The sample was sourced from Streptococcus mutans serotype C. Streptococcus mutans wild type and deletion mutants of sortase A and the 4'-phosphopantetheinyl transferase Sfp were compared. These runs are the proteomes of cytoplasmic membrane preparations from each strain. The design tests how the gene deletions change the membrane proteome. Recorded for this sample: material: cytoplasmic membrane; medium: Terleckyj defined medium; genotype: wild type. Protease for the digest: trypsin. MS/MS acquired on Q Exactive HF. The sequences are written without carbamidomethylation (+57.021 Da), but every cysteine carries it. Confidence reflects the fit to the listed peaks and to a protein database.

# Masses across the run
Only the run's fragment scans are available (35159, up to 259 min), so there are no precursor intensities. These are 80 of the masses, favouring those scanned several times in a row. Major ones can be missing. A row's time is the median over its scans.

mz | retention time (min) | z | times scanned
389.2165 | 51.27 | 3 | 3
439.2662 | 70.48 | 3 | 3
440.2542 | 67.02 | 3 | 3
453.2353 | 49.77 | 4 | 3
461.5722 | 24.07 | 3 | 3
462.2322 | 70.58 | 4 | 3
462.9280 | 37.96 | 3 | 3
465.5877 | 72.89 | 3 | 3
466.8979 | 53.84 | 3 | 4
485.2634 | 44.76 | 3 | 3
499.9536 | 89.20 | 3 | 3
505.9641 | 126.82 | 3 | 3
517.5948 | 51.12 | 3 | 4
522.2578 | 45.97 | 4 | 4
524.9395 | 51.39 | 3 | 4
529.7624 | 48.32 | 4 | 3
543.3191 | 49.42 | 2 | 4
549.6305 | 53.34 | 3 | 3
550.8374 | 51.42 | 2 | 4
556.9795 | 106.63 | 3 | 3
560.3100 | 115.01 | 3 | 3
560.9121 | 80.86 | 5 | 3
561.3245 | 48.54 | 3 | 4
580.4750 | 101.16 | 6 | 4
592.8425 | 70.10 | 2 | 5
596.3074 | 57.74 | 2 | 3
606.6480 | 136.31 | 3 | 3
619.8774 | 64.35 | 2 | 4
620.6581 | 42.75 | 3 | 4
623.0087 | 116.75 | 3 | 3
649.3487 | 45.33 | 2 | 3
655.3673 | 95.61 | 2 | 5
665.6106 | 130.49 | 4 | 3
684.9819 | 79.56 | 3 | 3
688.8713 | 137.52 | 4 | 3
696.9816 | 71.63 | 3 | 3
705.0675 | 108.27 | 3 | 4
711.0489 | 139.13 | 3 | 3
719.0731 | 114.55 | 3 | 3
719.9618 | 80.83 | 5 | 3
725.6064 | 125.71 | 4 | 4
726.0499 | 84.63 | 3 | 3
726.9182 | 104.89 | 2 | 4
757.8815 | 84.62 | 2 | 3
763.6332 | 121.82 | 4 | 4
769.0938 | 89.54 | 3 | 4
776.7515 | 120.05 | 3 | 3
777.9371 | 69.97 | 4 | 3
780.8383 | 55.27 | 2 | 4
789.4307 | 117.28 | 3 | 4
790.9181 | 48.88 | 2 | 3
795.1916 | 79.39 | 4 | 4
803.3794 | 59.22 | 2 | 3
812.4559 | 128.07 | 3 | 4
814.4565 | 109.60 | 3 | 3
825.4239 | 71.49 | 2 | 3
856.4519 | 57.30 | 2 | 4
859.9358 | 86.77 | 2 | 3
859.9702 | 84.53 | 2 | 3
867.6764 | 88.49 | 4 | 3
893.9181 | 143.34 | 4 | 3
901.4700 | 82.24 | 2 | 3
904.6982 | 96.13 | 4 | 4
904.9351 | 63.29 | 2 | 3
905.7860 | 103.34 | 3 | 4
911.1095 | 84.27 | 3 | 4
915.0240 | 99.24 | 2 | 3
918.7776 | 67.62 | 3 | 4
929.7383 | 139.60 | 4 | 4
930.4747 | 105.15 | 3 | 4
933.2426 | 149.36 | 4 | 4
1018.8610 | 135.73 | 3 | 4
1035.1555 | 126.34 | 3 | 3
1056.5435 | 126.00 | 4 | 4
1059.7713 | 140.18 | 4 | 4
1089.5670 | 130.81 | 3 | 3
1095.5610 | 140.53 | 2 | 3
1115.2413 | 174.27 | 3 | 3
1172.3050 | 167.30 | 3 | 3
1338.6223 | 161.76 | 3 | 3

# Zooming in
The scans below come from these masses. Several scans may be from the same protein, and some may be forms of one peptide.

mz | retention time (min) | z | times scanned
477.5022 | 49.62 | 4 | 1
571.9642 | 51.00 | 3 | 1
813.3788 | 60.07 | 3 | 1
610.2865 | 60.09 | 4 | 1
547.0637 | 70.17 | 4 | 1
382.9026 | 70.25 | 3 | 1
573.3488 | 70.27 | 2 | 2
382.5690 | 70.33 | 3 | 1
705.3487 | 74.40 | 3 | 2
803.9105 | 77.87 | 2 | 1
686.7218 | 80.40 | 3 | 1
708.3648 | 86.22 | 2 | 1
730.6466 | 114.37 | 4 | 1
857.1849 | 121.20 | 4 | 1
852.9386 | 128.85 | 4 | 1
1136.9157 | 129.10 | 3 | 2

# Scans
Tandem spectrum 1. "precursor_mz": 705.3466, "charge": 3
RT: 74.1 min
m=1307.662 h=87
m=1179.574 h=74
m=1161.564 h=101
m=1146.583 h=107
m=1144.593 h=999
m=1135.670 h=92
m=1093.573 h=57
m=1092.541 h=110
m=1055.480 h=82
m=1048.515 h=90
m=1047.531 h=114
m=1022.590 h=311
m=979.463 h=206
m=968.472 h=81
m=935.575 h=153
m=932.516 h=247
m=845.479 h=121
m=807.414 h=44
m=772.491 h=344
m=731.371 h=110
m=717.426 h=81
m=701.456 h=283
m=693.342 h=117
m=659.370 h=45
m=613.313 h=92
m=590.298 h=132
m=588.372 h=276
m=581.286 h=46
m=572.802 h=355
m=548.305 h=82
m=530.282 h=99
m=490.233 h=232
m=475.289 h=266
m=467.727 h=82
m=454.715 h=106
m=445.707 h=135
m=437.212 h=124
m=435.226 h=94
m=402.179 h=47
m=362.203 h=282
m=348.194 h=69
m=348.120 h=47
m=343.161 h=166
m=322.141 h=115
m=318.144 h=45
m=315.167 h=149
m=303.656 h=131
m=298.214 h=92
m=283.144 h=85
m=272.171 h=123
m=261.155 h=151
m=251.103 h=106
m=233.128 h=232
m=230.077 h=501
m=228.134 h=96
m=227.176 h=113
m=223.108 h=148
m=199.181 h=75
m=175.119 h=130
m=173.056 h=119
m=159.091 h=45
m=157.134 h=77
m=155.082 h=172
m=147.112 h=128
Peak labels:
175.119 → y1 +R
717.426 → y6
845.479 → y8 +GA
932.516 → y9 +S
1144.593 → y11 +PD
572.802 → y11++
1307.662 → y12 +Y
731.371 → y14++ +GP
173.056 → b2 +DG
230.077 → b3 +G
343.161 → b4 +L
315.167 → a4
228.134 → int GGL
318.144 → int GPY
Leading candidate: DGGLYFGPYPDSGAATEIKR
Estimated confidence: confident, 99%
Further peaks fit a co-eluting peptide: KYTHYNTALSYALLLTNK/3 at m/z 705.38, with y1 147.112, y2 261.155, y3 362.203, y4 475.289, y5 588.372, y6 701.456, y7 772.491, b8 979.463, y9 1022.590, b9 1092.541, y10 1135.670, b10 1179.574

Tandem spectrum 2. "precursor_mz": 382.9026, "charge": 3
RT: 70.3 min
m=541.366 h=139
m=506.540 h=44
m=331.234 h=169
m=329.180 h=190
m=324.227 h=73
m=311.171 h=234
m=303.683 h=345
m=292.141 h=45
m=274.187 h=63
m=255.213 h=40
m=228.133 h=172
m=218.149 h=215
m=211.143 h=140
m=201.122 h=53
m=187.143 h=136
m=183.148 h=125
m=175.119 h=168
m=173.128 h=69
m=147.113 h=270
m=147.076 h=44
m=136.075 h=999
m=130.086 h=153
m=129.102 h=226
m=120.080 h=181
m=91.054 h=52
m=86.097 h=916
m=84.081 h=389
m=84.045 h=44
Peak labels:
147.113 → y1 +K
218.149 → y2 +A
331.234 → y3 +L
541.366 → y5 +PL
228.133 → b2 +LN
329.180 → b3 +T
129.102 → y1-H2O
130.086 → y1-NH3
201.122 → y2-NH3
311.171 → b3-H2O
183.148 → int PL-CO
211.143 → int PL
324.227 → int PLL
84.081 → K-NH3 immonium
86.097 → L/I immonium
136.075 → Y immonium
Leading candidate: LNTIYPLLAK as its M+1 isotope
Estimated confidence: confident, 99%

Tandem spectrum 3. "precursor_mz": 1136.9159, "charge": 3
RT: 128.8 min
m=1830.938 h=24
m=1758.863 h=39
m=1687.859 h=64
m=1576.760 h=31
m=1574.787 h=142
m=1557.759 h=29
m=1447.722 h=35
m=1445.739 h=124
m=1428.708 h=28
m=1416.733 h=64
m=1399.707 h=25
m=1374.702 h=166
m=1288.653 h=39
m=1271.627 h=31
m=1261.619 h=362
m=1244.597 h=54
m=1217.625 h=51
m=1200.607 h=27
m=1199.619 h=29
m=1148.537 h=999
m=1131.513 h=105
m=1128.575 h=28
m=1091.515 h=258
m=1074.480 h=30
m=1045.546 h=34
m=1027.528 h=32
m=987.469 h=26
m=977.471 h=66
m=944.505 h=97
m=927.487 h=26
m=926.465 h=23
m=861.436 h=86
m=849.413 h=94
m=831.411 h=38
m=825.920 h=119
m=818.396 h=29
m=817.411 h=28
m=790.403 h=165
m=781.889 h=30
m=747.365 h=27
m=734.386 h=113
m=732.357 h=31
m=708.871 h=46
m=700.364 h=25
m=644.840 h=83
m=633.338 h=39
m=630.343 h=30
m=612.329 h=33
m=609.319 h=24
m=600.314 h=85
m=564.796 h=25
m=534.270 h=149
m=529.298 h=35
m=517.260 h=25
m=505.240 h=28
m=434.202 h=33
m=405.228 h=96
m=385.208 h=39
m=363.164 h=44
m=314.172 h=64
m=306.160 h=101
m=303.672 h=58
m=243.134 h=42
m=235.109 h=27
Peak labels:
306.160 → y2 +MR
405.228 → y3 +V
534.270 → y4 +E
633.338 → y5 +V
734.386 → y6 +T
849.413 → y7 +D
977.471 → y8 +Q
1091.515 → y9 +N
1148.537 → y10 +G
1261.619 → y11 +I
1374.702 → y12 +L
1445.739 → y13 +A
1574.787 → y14 +E
1687.859 → y15 +I
529.298 → b5
630.343 → b6 +T
944.505 → b9 +SNL
1045.546 → b10 +T
1217.625 → b12 +TA
1416.733 → b14 +AQ
1074.480 → y9-NH3
1131.513 → y10-NH3
1244.597 → y11-NH3
1428.708 → y13-NH3
1557.759 → y14-NH3
612.329 → b6-H2O
927.487 → b9-NH3
1199.619 → b12-H2O
1200.607 → b12-NH3
1399.707 → b14-NH3
235.109 → int YA
243.134 → int IE
314.172 → int AIE
363.164 → int AQY
385.208 → int AAIE
434.202 → int AAQY
Leading candidate: IVSQTTSNLTTAAQYAAIEALIGNQDTVEVMR
Estimated confidence: confident, 99%

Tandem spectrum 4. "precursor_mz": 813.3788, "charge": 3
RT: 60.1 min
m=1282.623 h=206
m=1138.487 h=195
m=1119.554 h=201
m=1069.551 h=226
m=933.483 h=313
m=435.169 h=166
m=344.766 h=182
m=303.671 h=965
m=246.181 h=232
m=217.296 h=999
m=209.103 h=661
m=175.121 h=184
Peak labels:
246.181 → y2 +VK
933.483 → y8
1119.554 → y9 +W
1282.623 → y10 +Y
209.103 → b2 +AH
1138.487 → b10-H2O
Leading candidate: AHTICQTDQTYWDSLKEDVK
Estimated confidence: fairly confident, 90%

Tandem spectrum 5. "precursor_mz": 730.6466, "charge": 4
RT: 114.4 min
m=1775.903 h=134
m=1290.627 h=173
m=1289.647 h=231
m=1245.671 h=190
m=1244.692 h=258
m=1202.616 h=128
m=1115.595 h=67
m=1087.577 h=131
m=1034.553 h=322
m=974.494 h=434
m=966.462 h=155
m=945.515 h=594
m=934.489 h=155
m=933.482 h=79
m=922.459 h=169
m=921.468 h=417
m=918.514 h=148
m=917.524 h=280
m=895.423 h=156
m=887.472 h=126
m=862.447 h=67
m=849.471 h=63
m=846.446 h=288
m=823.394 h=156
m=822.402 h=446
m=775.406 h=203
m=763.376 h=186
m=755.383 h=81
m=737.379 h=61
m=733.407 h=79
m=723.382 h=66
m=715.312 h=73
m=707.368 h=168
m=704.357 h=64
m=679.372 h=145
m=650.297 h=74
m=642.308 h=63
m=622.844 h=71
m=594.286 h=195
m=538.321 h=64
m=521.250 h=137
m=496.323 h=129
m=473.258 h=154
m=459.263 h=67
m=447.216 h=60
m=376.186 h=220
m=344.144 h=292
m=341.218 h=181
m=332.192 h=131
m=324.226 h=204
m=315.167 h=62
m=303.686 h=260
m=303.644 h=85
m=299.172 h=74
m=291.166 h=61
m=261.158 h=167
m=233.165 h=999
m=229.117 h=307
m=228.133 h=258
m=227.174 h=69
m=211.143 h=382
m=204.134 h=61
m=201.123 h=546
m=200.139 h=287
Peak labels: no assignments
Leading candidate: no reliable match

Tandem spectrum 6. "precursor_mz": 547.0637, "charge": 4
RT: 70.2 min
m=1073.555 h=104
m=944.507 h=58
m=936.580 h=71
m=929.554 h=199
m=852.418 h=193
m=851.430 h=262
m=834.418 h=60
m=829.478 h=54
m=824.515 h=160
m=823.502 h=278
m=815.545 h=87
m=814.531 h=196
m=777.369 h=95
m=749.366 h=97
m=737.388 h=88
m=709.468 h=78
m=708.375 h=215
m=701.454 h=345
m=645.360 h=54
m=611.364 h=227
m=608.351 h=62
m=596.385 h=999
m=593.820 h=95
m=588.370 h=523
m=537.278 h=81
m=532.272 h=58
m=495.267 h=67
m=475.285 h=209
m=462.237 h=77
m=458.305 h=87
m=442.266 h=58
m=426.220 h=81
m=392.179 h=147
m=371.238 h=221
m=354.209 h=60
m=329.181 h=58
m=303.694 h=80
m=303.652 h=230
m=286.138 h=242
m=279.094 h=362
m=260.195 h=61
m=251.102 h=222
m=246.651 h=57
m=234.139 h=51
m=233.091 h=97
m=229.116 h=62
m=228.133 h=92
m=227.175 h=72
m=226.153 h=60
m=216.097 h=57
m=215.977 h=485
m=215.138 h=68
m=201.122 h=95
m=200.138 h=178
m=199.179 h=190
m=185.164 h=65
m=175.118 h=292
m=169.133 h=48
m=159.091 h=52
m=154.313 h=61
Peak labels:
175.118 → y1 +R
371.238 → y3 +PV
596.385 → y5 +PK
709.468 → y6 +I
823.502 → y7 +N
936.580 → y8 +L
611.364 → y11++ +GDL
495.267 → b5
608.351 → b6 +I
737.388 → b7 +E
851.430 → b8 +N
426.220 → b8++
354.209 → y3-NH3
834.418 → b8-NH3
286.138 → int IGD
Leading candidate: KTHGAIENIGDLLNIPKPVR
Estimated confidence: fairly confident, 90%

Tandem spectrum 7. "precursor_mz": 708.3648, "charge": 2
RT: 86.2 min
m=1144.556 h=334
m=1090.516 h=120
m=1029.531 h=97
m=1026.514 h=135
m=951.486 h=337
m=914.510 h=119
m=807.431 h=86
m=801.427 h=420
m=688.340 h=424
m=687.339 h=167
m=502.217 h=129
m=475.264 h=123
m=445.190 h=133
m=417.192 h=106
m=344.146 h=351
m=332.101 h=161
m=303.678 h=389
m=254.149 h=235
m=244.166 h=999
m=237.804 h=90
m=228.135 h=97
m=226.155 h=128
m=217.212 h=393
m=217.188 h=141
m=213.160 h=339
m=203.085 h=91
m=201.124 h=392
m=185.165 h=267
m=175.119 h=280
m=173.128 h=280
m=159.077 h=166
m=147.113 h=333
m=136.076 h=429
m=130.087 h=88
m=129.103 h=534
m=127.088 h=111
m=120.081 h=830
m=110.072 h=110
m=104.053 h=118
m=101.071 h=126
Peak labels:
147.113 → y1 +K
244.166 → y2 +P
688.340 → y6
801.427 → y7 +I
914.510 → y8 +I
1029.531 → y9 +D
1144.556 → y10 +D
159.077 → b2 +AS
502.217 → b5 +LDD
129.103 → y1-H2O
130.087 → y1-NH3
226.155 → y2-H2O
254.149 → b3-H2O
332.101 → int NCG
344.146 → int LDD
Leading candidate: ASLDDIINCGIPK
Estimated confidence: confident, 99%

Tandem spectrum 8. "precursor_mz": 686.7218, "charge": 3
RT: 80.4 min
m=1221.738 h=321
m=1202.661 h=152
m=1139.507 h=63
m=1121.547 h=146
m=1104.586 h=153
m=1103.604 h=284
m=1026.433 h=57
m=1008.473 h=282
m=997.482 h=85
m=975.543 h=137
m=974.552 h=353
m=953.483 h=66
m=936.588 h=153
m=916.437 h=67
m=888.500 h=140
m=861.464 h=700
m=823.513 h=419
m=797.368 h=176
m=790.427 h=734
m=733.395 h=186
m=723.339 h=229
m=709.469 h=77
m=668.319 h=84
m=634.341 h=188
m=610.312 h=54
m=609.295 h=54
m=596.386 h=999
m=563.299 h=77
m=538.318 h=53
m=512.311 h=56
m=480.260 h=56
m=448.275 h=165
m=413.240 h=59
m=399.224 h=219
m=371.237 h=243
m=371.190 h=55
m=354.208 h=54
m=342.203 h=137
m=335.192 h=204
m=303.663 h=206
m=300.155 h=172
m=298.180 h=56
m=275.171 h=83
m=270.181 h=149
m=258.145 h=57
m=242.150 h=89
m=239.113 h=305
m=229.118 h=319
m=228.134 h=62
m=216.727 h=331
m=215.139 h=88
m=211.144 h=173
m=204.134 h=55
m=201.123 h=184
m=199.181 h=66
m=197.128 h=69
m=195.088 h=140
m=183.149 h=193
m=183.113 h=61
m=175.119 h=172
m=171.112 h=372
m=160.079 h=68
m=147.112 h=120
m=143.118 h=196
Peak labels:
175.119 → y1 +R
371.237 → y3 +PV
596.386 → y5 +PK
709.469 → y6 +I
823.513 → y7 +N
936.588 → y8 +L
1221.738 → y11 +GDL
239.113 → b2 +TH
480.260 → b5 +GAI
609.295 → b6 +E
723.339 → b7 +N
1008.473 → b10 +IGD
1121.547 → b11 +L
354.208 → y3-NH3
242.150 → int GAI
342.203 → int DLL
371.190 → int GAIE
399.224 → int IGDL
Leading candidate: THGAIENIGDLLNIPKPVR as its M+1 isotope
Estimated confidence: confident, 99%

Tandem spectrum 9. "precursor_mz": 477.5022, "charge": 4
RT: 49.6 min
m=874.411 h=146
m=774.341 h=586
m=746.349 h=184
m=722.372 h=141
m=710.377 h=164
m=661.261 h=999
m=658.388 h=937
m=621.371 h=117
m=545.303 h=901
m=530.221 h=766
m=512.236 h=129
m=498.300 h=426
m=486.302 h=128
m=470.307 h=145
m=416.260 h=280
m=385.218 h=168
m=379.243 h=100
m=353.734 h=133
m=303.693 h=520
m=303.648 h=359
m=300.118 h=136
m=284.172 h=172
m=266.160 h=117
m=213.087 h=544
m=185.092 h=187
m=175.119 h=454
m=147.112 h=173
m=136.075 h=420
Peak labels:
147.112 → y1 +K
284.172 → y2 +H
874.411 → y7
266.160 → b2 +HK
379.243 → b3 +L
621.371 → b5 +EL
416.260 → b7++ +LP
136.075 → Y immonium
Leading candidate: HKLELLPDSPGCYIHK
Estimated confidence: fairly confident, 90%
Further peaks fit a co-eluting peptide: EREDMIIEQIR/3 at m/z 477.91, with y1 175.119, b4 530.221, y4 545.303, y5 658.388, b5 661.261, b6 774.341

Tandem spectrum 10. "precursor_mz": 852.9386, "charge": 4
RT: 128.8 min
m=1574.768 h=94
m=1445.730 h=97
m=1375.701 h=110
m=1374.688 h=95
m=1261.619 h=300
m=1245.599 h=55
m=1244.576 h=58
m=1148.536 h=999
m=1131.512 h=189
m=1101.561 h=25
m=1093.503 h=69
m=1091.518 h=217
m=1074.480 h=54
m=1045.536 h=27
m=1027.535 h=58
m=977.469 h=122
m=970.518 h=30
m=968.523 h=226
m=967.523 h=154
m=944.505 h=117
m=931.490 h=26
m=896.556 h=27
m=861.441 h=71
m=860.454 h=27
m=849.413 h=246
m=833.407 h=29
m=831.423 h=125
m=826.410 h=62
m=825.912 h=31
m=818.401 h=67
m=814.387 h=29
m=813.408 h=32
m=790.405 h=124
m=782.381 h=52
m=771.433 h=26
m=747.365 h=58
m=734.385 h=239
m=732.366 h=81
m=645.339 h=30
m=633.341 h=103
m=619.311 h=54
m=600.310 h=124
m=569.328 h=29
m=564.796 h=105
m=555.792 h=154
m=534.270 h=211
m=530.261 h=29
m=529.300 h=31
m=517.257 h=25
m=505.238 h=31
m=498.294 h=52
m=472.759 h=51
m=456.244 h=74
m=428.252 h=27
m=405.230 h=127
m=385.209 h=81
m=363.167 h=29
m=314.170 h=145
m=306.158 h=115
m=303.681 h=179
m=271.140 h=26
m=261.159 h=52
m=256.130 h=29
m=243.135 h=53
The same neutral mass as scan 3, in a different charge state and at about the same time. Recurring here: that scan's y7, y8, y9, y10, y11, y12, y13 and y14.
Peak labels:
306.158 → y2 +MR
405.230 → y3 +V
534.270 → y4 +E
633.341 → y5 +V
734.385 → y6 +T
849.413 → y7 +D
977.469 → y8 +Q
1091.518 → y9 +N
1148.536 → y10 +G
1261.619 → y11 +I
1374.688 → y12 +L
1445.730 → y13 +A
1574.768 → y14 +E
428.252 → b4
529.300 → b5 +T
831.423 → b8 +TSN
944.505 → b9 +L
1045.536 → b10 +T
1074.480 → y9-NH3
1131.512 → y10-NH3
1244.576 → y11-NH3
813.408 → b8-H2O
814.387 → b8-NH3
1027.535 → b10-H2O
243.135 → int IE
271.140 → int AAQ
314.170 → int AIE
363.167 → int AQY
385.209 → int AAIE
1375.701 → y12 isotope
Leading candidate: IVSQTTSNLTTAAQYAAIEALIGNQDTVEVMR
Estimated confidence: confident, 99%

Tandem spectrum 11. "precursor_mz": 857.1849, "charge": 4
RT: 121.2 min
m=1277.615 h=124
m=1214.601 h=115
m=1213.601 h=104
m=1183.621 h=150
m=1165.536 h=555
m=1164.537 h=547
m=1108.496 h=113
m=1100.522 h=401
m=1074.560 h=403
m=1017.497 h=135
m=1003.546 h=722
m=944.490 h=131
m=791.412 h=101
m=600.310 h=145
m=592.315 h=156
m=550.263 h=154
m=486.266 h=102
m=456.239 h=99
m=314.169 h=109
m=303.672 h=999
Peak labels:
550.263 → y4
1164.537 → y10
1277.615 → y11 +I
944.490 → b9
486.266 → y4-CH4SO
1165.536 → y10 isotope
Leading candidate: IVSQTTSNLTTAAQYAAIEALIGNQDTVEVM[Oxidation]R as its M+1 isotope
Estimated confidence: tentative, 50%

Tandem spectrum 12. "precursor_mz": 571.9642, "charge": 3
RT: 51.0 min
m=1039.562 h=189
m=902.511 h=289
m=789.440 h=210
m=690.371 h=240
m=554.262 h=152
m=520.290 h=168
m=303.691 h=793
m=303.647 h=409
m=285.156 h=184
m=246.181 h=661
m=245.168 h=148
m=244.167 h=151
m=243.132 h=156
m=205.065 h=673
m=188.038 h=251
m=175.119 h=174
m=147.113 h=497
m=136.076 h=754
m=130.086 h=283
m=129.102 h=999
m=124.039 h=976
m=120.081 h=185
Peak labels:
147.113 → y1 +K
246.181 → y2 +V
690.371 → y6
789.440 → y7 +V
902.511 → y8 +L
1039.562 → y9 +H
520.290 → y9++
205.065 → b2 +GM[Oxidation]
129.102 → y1-H2O
130.086 → y1-NH3
285.156 → int VNA
Leading candidate: GM[Oxidation]VNAVSHLVTVEDVK
Estimated confidence: fairly confident, 90%

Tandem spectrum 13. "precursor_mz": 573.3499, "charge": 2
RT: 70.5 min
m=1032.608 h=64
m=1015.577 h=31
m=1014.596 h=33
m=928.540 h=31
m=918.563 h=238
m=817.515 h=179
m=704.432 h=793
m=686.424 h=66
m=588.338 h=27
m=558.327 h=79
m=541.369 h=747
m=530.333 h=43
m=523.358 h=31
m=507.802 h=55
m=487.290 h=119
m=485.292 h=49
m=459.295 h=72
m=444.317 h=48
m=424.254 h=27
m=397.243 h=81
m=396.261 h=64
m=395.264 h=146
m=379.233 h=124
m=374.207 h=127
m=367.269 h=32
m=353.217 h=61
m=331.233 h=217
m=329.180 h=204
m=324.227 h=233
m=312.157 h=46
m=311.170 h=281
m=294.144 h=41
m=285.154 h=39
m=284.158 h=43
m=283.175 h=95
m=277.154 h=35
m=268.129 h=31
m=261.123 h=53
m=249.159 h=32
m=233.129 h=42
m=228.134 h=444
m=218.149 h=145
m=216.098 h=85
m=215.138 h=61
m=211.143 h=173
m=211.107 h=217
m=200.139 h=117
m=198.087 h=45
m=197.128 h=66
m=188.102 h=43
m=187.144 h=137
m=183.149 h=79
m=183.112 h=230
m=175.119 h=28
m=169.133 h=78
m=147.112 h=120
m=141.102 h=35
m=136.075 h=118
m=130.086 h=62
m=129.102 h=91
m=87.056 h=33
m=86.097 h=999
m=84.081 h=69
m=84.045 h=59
Peak labels:
147.112 → y1 +K
218.149 → y2 +A
331.233 → y3 +L
444.317 → y4 +L
541.369 → y5 +P
704.432 → y6 +Y
817.515 → y7 +I
918.563 → y8 +T
1032.608 → y9 +N
228.134 → b2 +LN
329.180 → b3 +T
928.540 → b8
129.102 → y1-H2O
130.086 → y1-NH3
1014.596 → y9-H2O
1015.577 → y9-NH3
507.802 → y9-H2O++
211.107 → b2-NH3
311.170 → b3-H2O
312.157 → b3-NH3
424.254 → b4-H2O
200.139 → a2
183.149 → int PL-CO
187.144 → int TI-CO
188.102 → int NT-CO
197.128 → int TI-H2O
198.087 → int NT-H2O
211.143 → int PL
215.138 → int TI
216.098 → int NT
233.129 → int YP-CO
249.159 → int IY-CO
261.123 → int YP
277.154 → int IY
324.227 → int PLL
374.207 → int IYP
395.264 → int PLLA
487.290 → int IYPL
84.081 → K-NH3 immonium
86.097 → L/I immonium
87.056 → N immonium
136.075 → Y immonium
Leading candidate: LNTIYPLLAK
Estimated confidence: confident, 99%

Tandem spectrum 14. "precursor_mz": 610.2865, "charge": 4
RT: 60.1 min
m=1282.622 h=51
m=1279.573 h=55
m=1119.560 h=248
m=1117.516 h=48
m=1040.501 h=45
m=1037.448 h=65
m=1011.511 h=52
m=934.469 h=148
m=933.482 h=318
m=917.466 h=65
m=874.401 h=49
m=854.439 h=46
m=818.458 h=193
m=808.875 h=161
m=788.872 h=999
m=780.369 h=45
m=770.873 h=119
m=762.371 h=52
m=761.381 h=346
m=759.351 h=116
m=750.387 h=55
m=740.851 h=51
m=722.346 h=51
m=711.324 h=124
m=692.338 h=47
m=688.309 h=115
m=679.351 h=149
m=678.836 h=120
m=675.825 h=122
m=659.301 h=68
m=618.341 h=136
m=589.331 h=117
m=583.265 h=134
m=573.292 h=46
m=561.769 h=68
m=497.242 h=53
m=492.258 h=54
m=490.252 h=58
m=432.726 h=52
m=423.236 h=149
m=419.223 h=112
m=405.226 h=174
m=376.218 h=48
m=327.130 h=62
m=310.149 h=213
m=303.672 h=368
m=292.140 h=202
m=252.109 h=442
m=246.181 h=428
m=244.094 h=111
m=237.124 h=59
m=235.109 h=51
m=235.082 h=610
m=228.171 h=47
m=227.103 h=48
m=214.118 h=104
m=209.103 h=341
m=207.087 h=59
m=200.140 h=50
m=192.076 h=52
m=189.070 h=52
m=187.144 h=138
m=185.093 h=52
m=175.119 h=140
Same neutral mass as scan 4, in a different charge state and at about the same time. The peaks in common include scan 4's b2, y2, y8, y9 and y10.
Peak labels:
246.181 → y2 +VK
490.252 → y4 +ED
618.341 → y5 +K
818.458 → y7 +SL
933.482 → y8 +D
1119.560 → y9 +W
1282.622 → y10 +Y
692.338 → y11++ +T
209.103 → b2 +AH
310.149 → b3 +T
423.236 → b4 +I
583.265 → b5 +C
292.140 → b5++
711.324 → b6 +Q
228.171 → y2-H2O
405.226 → b4-H2O
1037.448 → b9-H2O
Leading candidate: AHTICQTDQTYWDSLKEDVK
Estimated confidence: confident, 99%

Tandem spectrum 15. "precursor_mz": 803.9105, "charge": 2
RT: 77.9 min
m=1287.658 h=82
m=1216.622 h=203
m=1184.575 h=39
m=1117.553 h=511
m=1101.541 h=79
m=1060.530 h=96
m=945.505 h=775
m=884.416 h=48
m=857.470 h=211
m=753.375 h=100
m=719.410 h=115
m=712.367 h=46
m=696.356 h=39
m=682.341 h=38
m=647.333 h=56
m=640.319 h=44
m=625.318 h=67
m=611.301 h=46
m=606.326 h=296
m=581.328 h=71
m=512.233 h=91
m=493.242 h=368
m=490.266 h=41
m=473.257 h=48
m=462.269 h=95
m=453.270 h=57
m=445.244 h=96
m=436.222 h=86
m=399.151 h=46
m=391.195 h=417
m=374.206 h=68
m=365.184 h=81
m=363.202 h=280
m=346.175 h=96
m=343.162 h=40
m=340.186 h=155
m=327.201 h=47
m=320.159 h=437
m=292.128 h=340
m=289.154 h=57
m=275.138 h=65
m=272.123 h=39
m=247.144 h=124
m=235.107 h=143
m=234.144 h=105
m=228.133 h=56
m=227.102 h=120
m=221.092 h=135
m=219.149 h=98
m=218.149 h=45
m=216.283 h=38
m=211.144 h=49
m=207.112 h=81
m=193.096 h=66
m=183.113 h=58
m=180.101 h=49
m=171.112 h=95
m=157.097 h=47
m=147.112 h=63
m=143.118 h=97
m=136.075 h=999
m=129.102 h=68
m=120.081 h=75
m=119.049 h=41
Peak labels:
147.112 → y1 +K
234.144 → y2 +S
365.184 → y3 +M
436.222 → y4 +A
493.242 → y5 +G
606.326 → y6 +I
719.410 → y7 +I
945.505 → y9 +PE
473.257 → y9++
1060.530 → y10 +D
1117.553 → y11 +G
1216.622 → y12 +V
1287.658 → y13 +A
157.097 → b2 +VG
320.159 → b3 +Y
391.195 → b4 +A
490.266 → b5 +V
129.102 → a2
363.202 → a4
462.269 → a5
143.118 → int AV-CO
171.112 → int AV
193.096 → int GY-CO
207.112 → int YA-CO
221.092 → int GY
227.102 → int PE
228.133 → int AVG
235.107 → int YA
272.123 → int VGD
292.128 → int GYA
340.186 → int PEI
343.162 → int AVGD
399.151 → int GDPE
453.270 → int PEII
581.328 → int PEIIGA
136.075 → Y immonium
Leading candidate: VGYAVGDPEIIGAMSK
Estimated confidence: confident, 99%

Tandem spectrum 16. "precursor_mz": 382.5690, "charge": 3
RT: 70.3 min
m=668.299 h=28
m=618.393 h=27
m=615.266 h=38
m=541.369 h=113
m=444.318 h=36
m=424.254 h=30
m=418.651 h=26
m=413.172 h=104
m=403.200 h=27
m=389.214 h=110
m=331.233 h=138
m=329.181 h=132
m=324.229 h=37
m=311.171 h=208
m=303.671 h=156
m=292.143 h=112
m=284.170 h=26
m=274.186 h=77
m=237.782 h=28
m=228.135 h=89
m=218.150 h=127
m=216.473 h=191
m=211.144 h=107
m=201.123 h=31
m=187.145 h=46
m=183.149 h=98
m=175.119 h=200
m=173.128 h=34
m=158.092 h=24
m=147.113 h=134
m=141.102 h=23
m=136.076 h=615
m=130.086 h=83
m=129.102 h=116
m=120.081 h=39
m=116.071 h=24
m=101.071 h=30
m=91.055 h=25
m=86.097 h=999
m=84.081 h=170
Same neutral mass as scan 13, in a different charge state and at about the same time. The peaks in common include scan 13's b2, b3, y1, y2, y3, y4 and y5.
Peak labels:
147.113 → y1 +K
218.150 → y2 +A
331.233 → y3 +L
444.318 → y4 +L
541.369 → y5 +P
228.135 → b2 +LN
329.181 → b3 +T
129.102 → y1-H2O
130.086 → y1-NH3
201.123 → y2-NH3
311.171 → b3-H2O
424.254 → b4-H2O
183.149 → int PL-CO
211.144 → int PL
324.229 → int PLL
84.081 → K-NH3 immonium
86.097 → L/I immonium
136.076 → Y immonium
Leading candidate: LNTIYPLLAK
Estimated confidence: confident, 99%

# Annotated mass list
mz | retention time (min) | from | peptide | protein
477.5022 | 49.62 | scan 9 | HKLELLPDSPGCYIHK | uvrC
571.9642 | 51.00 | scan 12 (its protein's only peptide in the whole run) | GM[Oxidation]VNAVSHLVTVEDVK | rpmD (rests on one peptide)
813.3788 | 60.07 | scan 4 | AHTICQTDQTYWDSLKEDVK | uvrC
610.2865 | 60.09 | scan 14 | AHTICQTDQTYWDSLKEDVK | uvrC
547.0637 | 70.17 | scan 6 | KTHGAIENIGDLLNIPKPVR | uvrC
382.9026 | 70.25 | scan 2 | LNTIYPLLAK as its M+1 isotope | aspB
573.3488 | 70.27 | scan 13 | LNTIYPLLAK | aspB
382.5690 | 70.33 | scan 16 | LNTIYPLLAK | aspB
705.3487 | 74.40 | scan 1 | DGGLYFGPYPDSGAATEIKR | uvrC
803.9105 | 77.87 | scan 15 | VGYAVGDPEIIGAMSK | aspB
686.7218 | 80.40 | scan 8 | THGAIENIGDLLNIPKPVR as its M+1 isotope | uvrC
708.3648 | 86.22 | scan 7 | ASLDDIINCGIPK | uvrC
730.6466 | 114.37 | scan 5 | unknown | -
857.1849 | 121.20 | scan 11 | IVSQTTSNLTTAAQYAAIEALIGNQDTVEVM[Oxidation]R as its M+1 isotope (uncertain) | aspB, if the peptide is right
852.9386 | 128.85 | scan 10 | IVSQTTSNLTTAAQYAAIEALIGNQDTVEVMR | aspB
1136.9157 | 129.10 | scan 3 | IVSQTTSNLTTAAQYAAIEALIGNQDTVEVMR | aspB

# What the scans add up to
- Scans 1, 4, 6, 7, 8, 9 and 14: 6 peptides of UvrABC system protein C (uvrC, Q8CWX4). These scans cover residues 7-22, 121-140, 169-188, 361-380 and 566-578 of its 595 residues.
- Scans 2, 3, 10, 13, 15 and 16: 3 peptides of Asparagine--oxo-acid transaminase (aspB, Q8DTM1). These scans cover residues 248-295 and 302-311 of its 393 residues. Scan 11 may belong here too.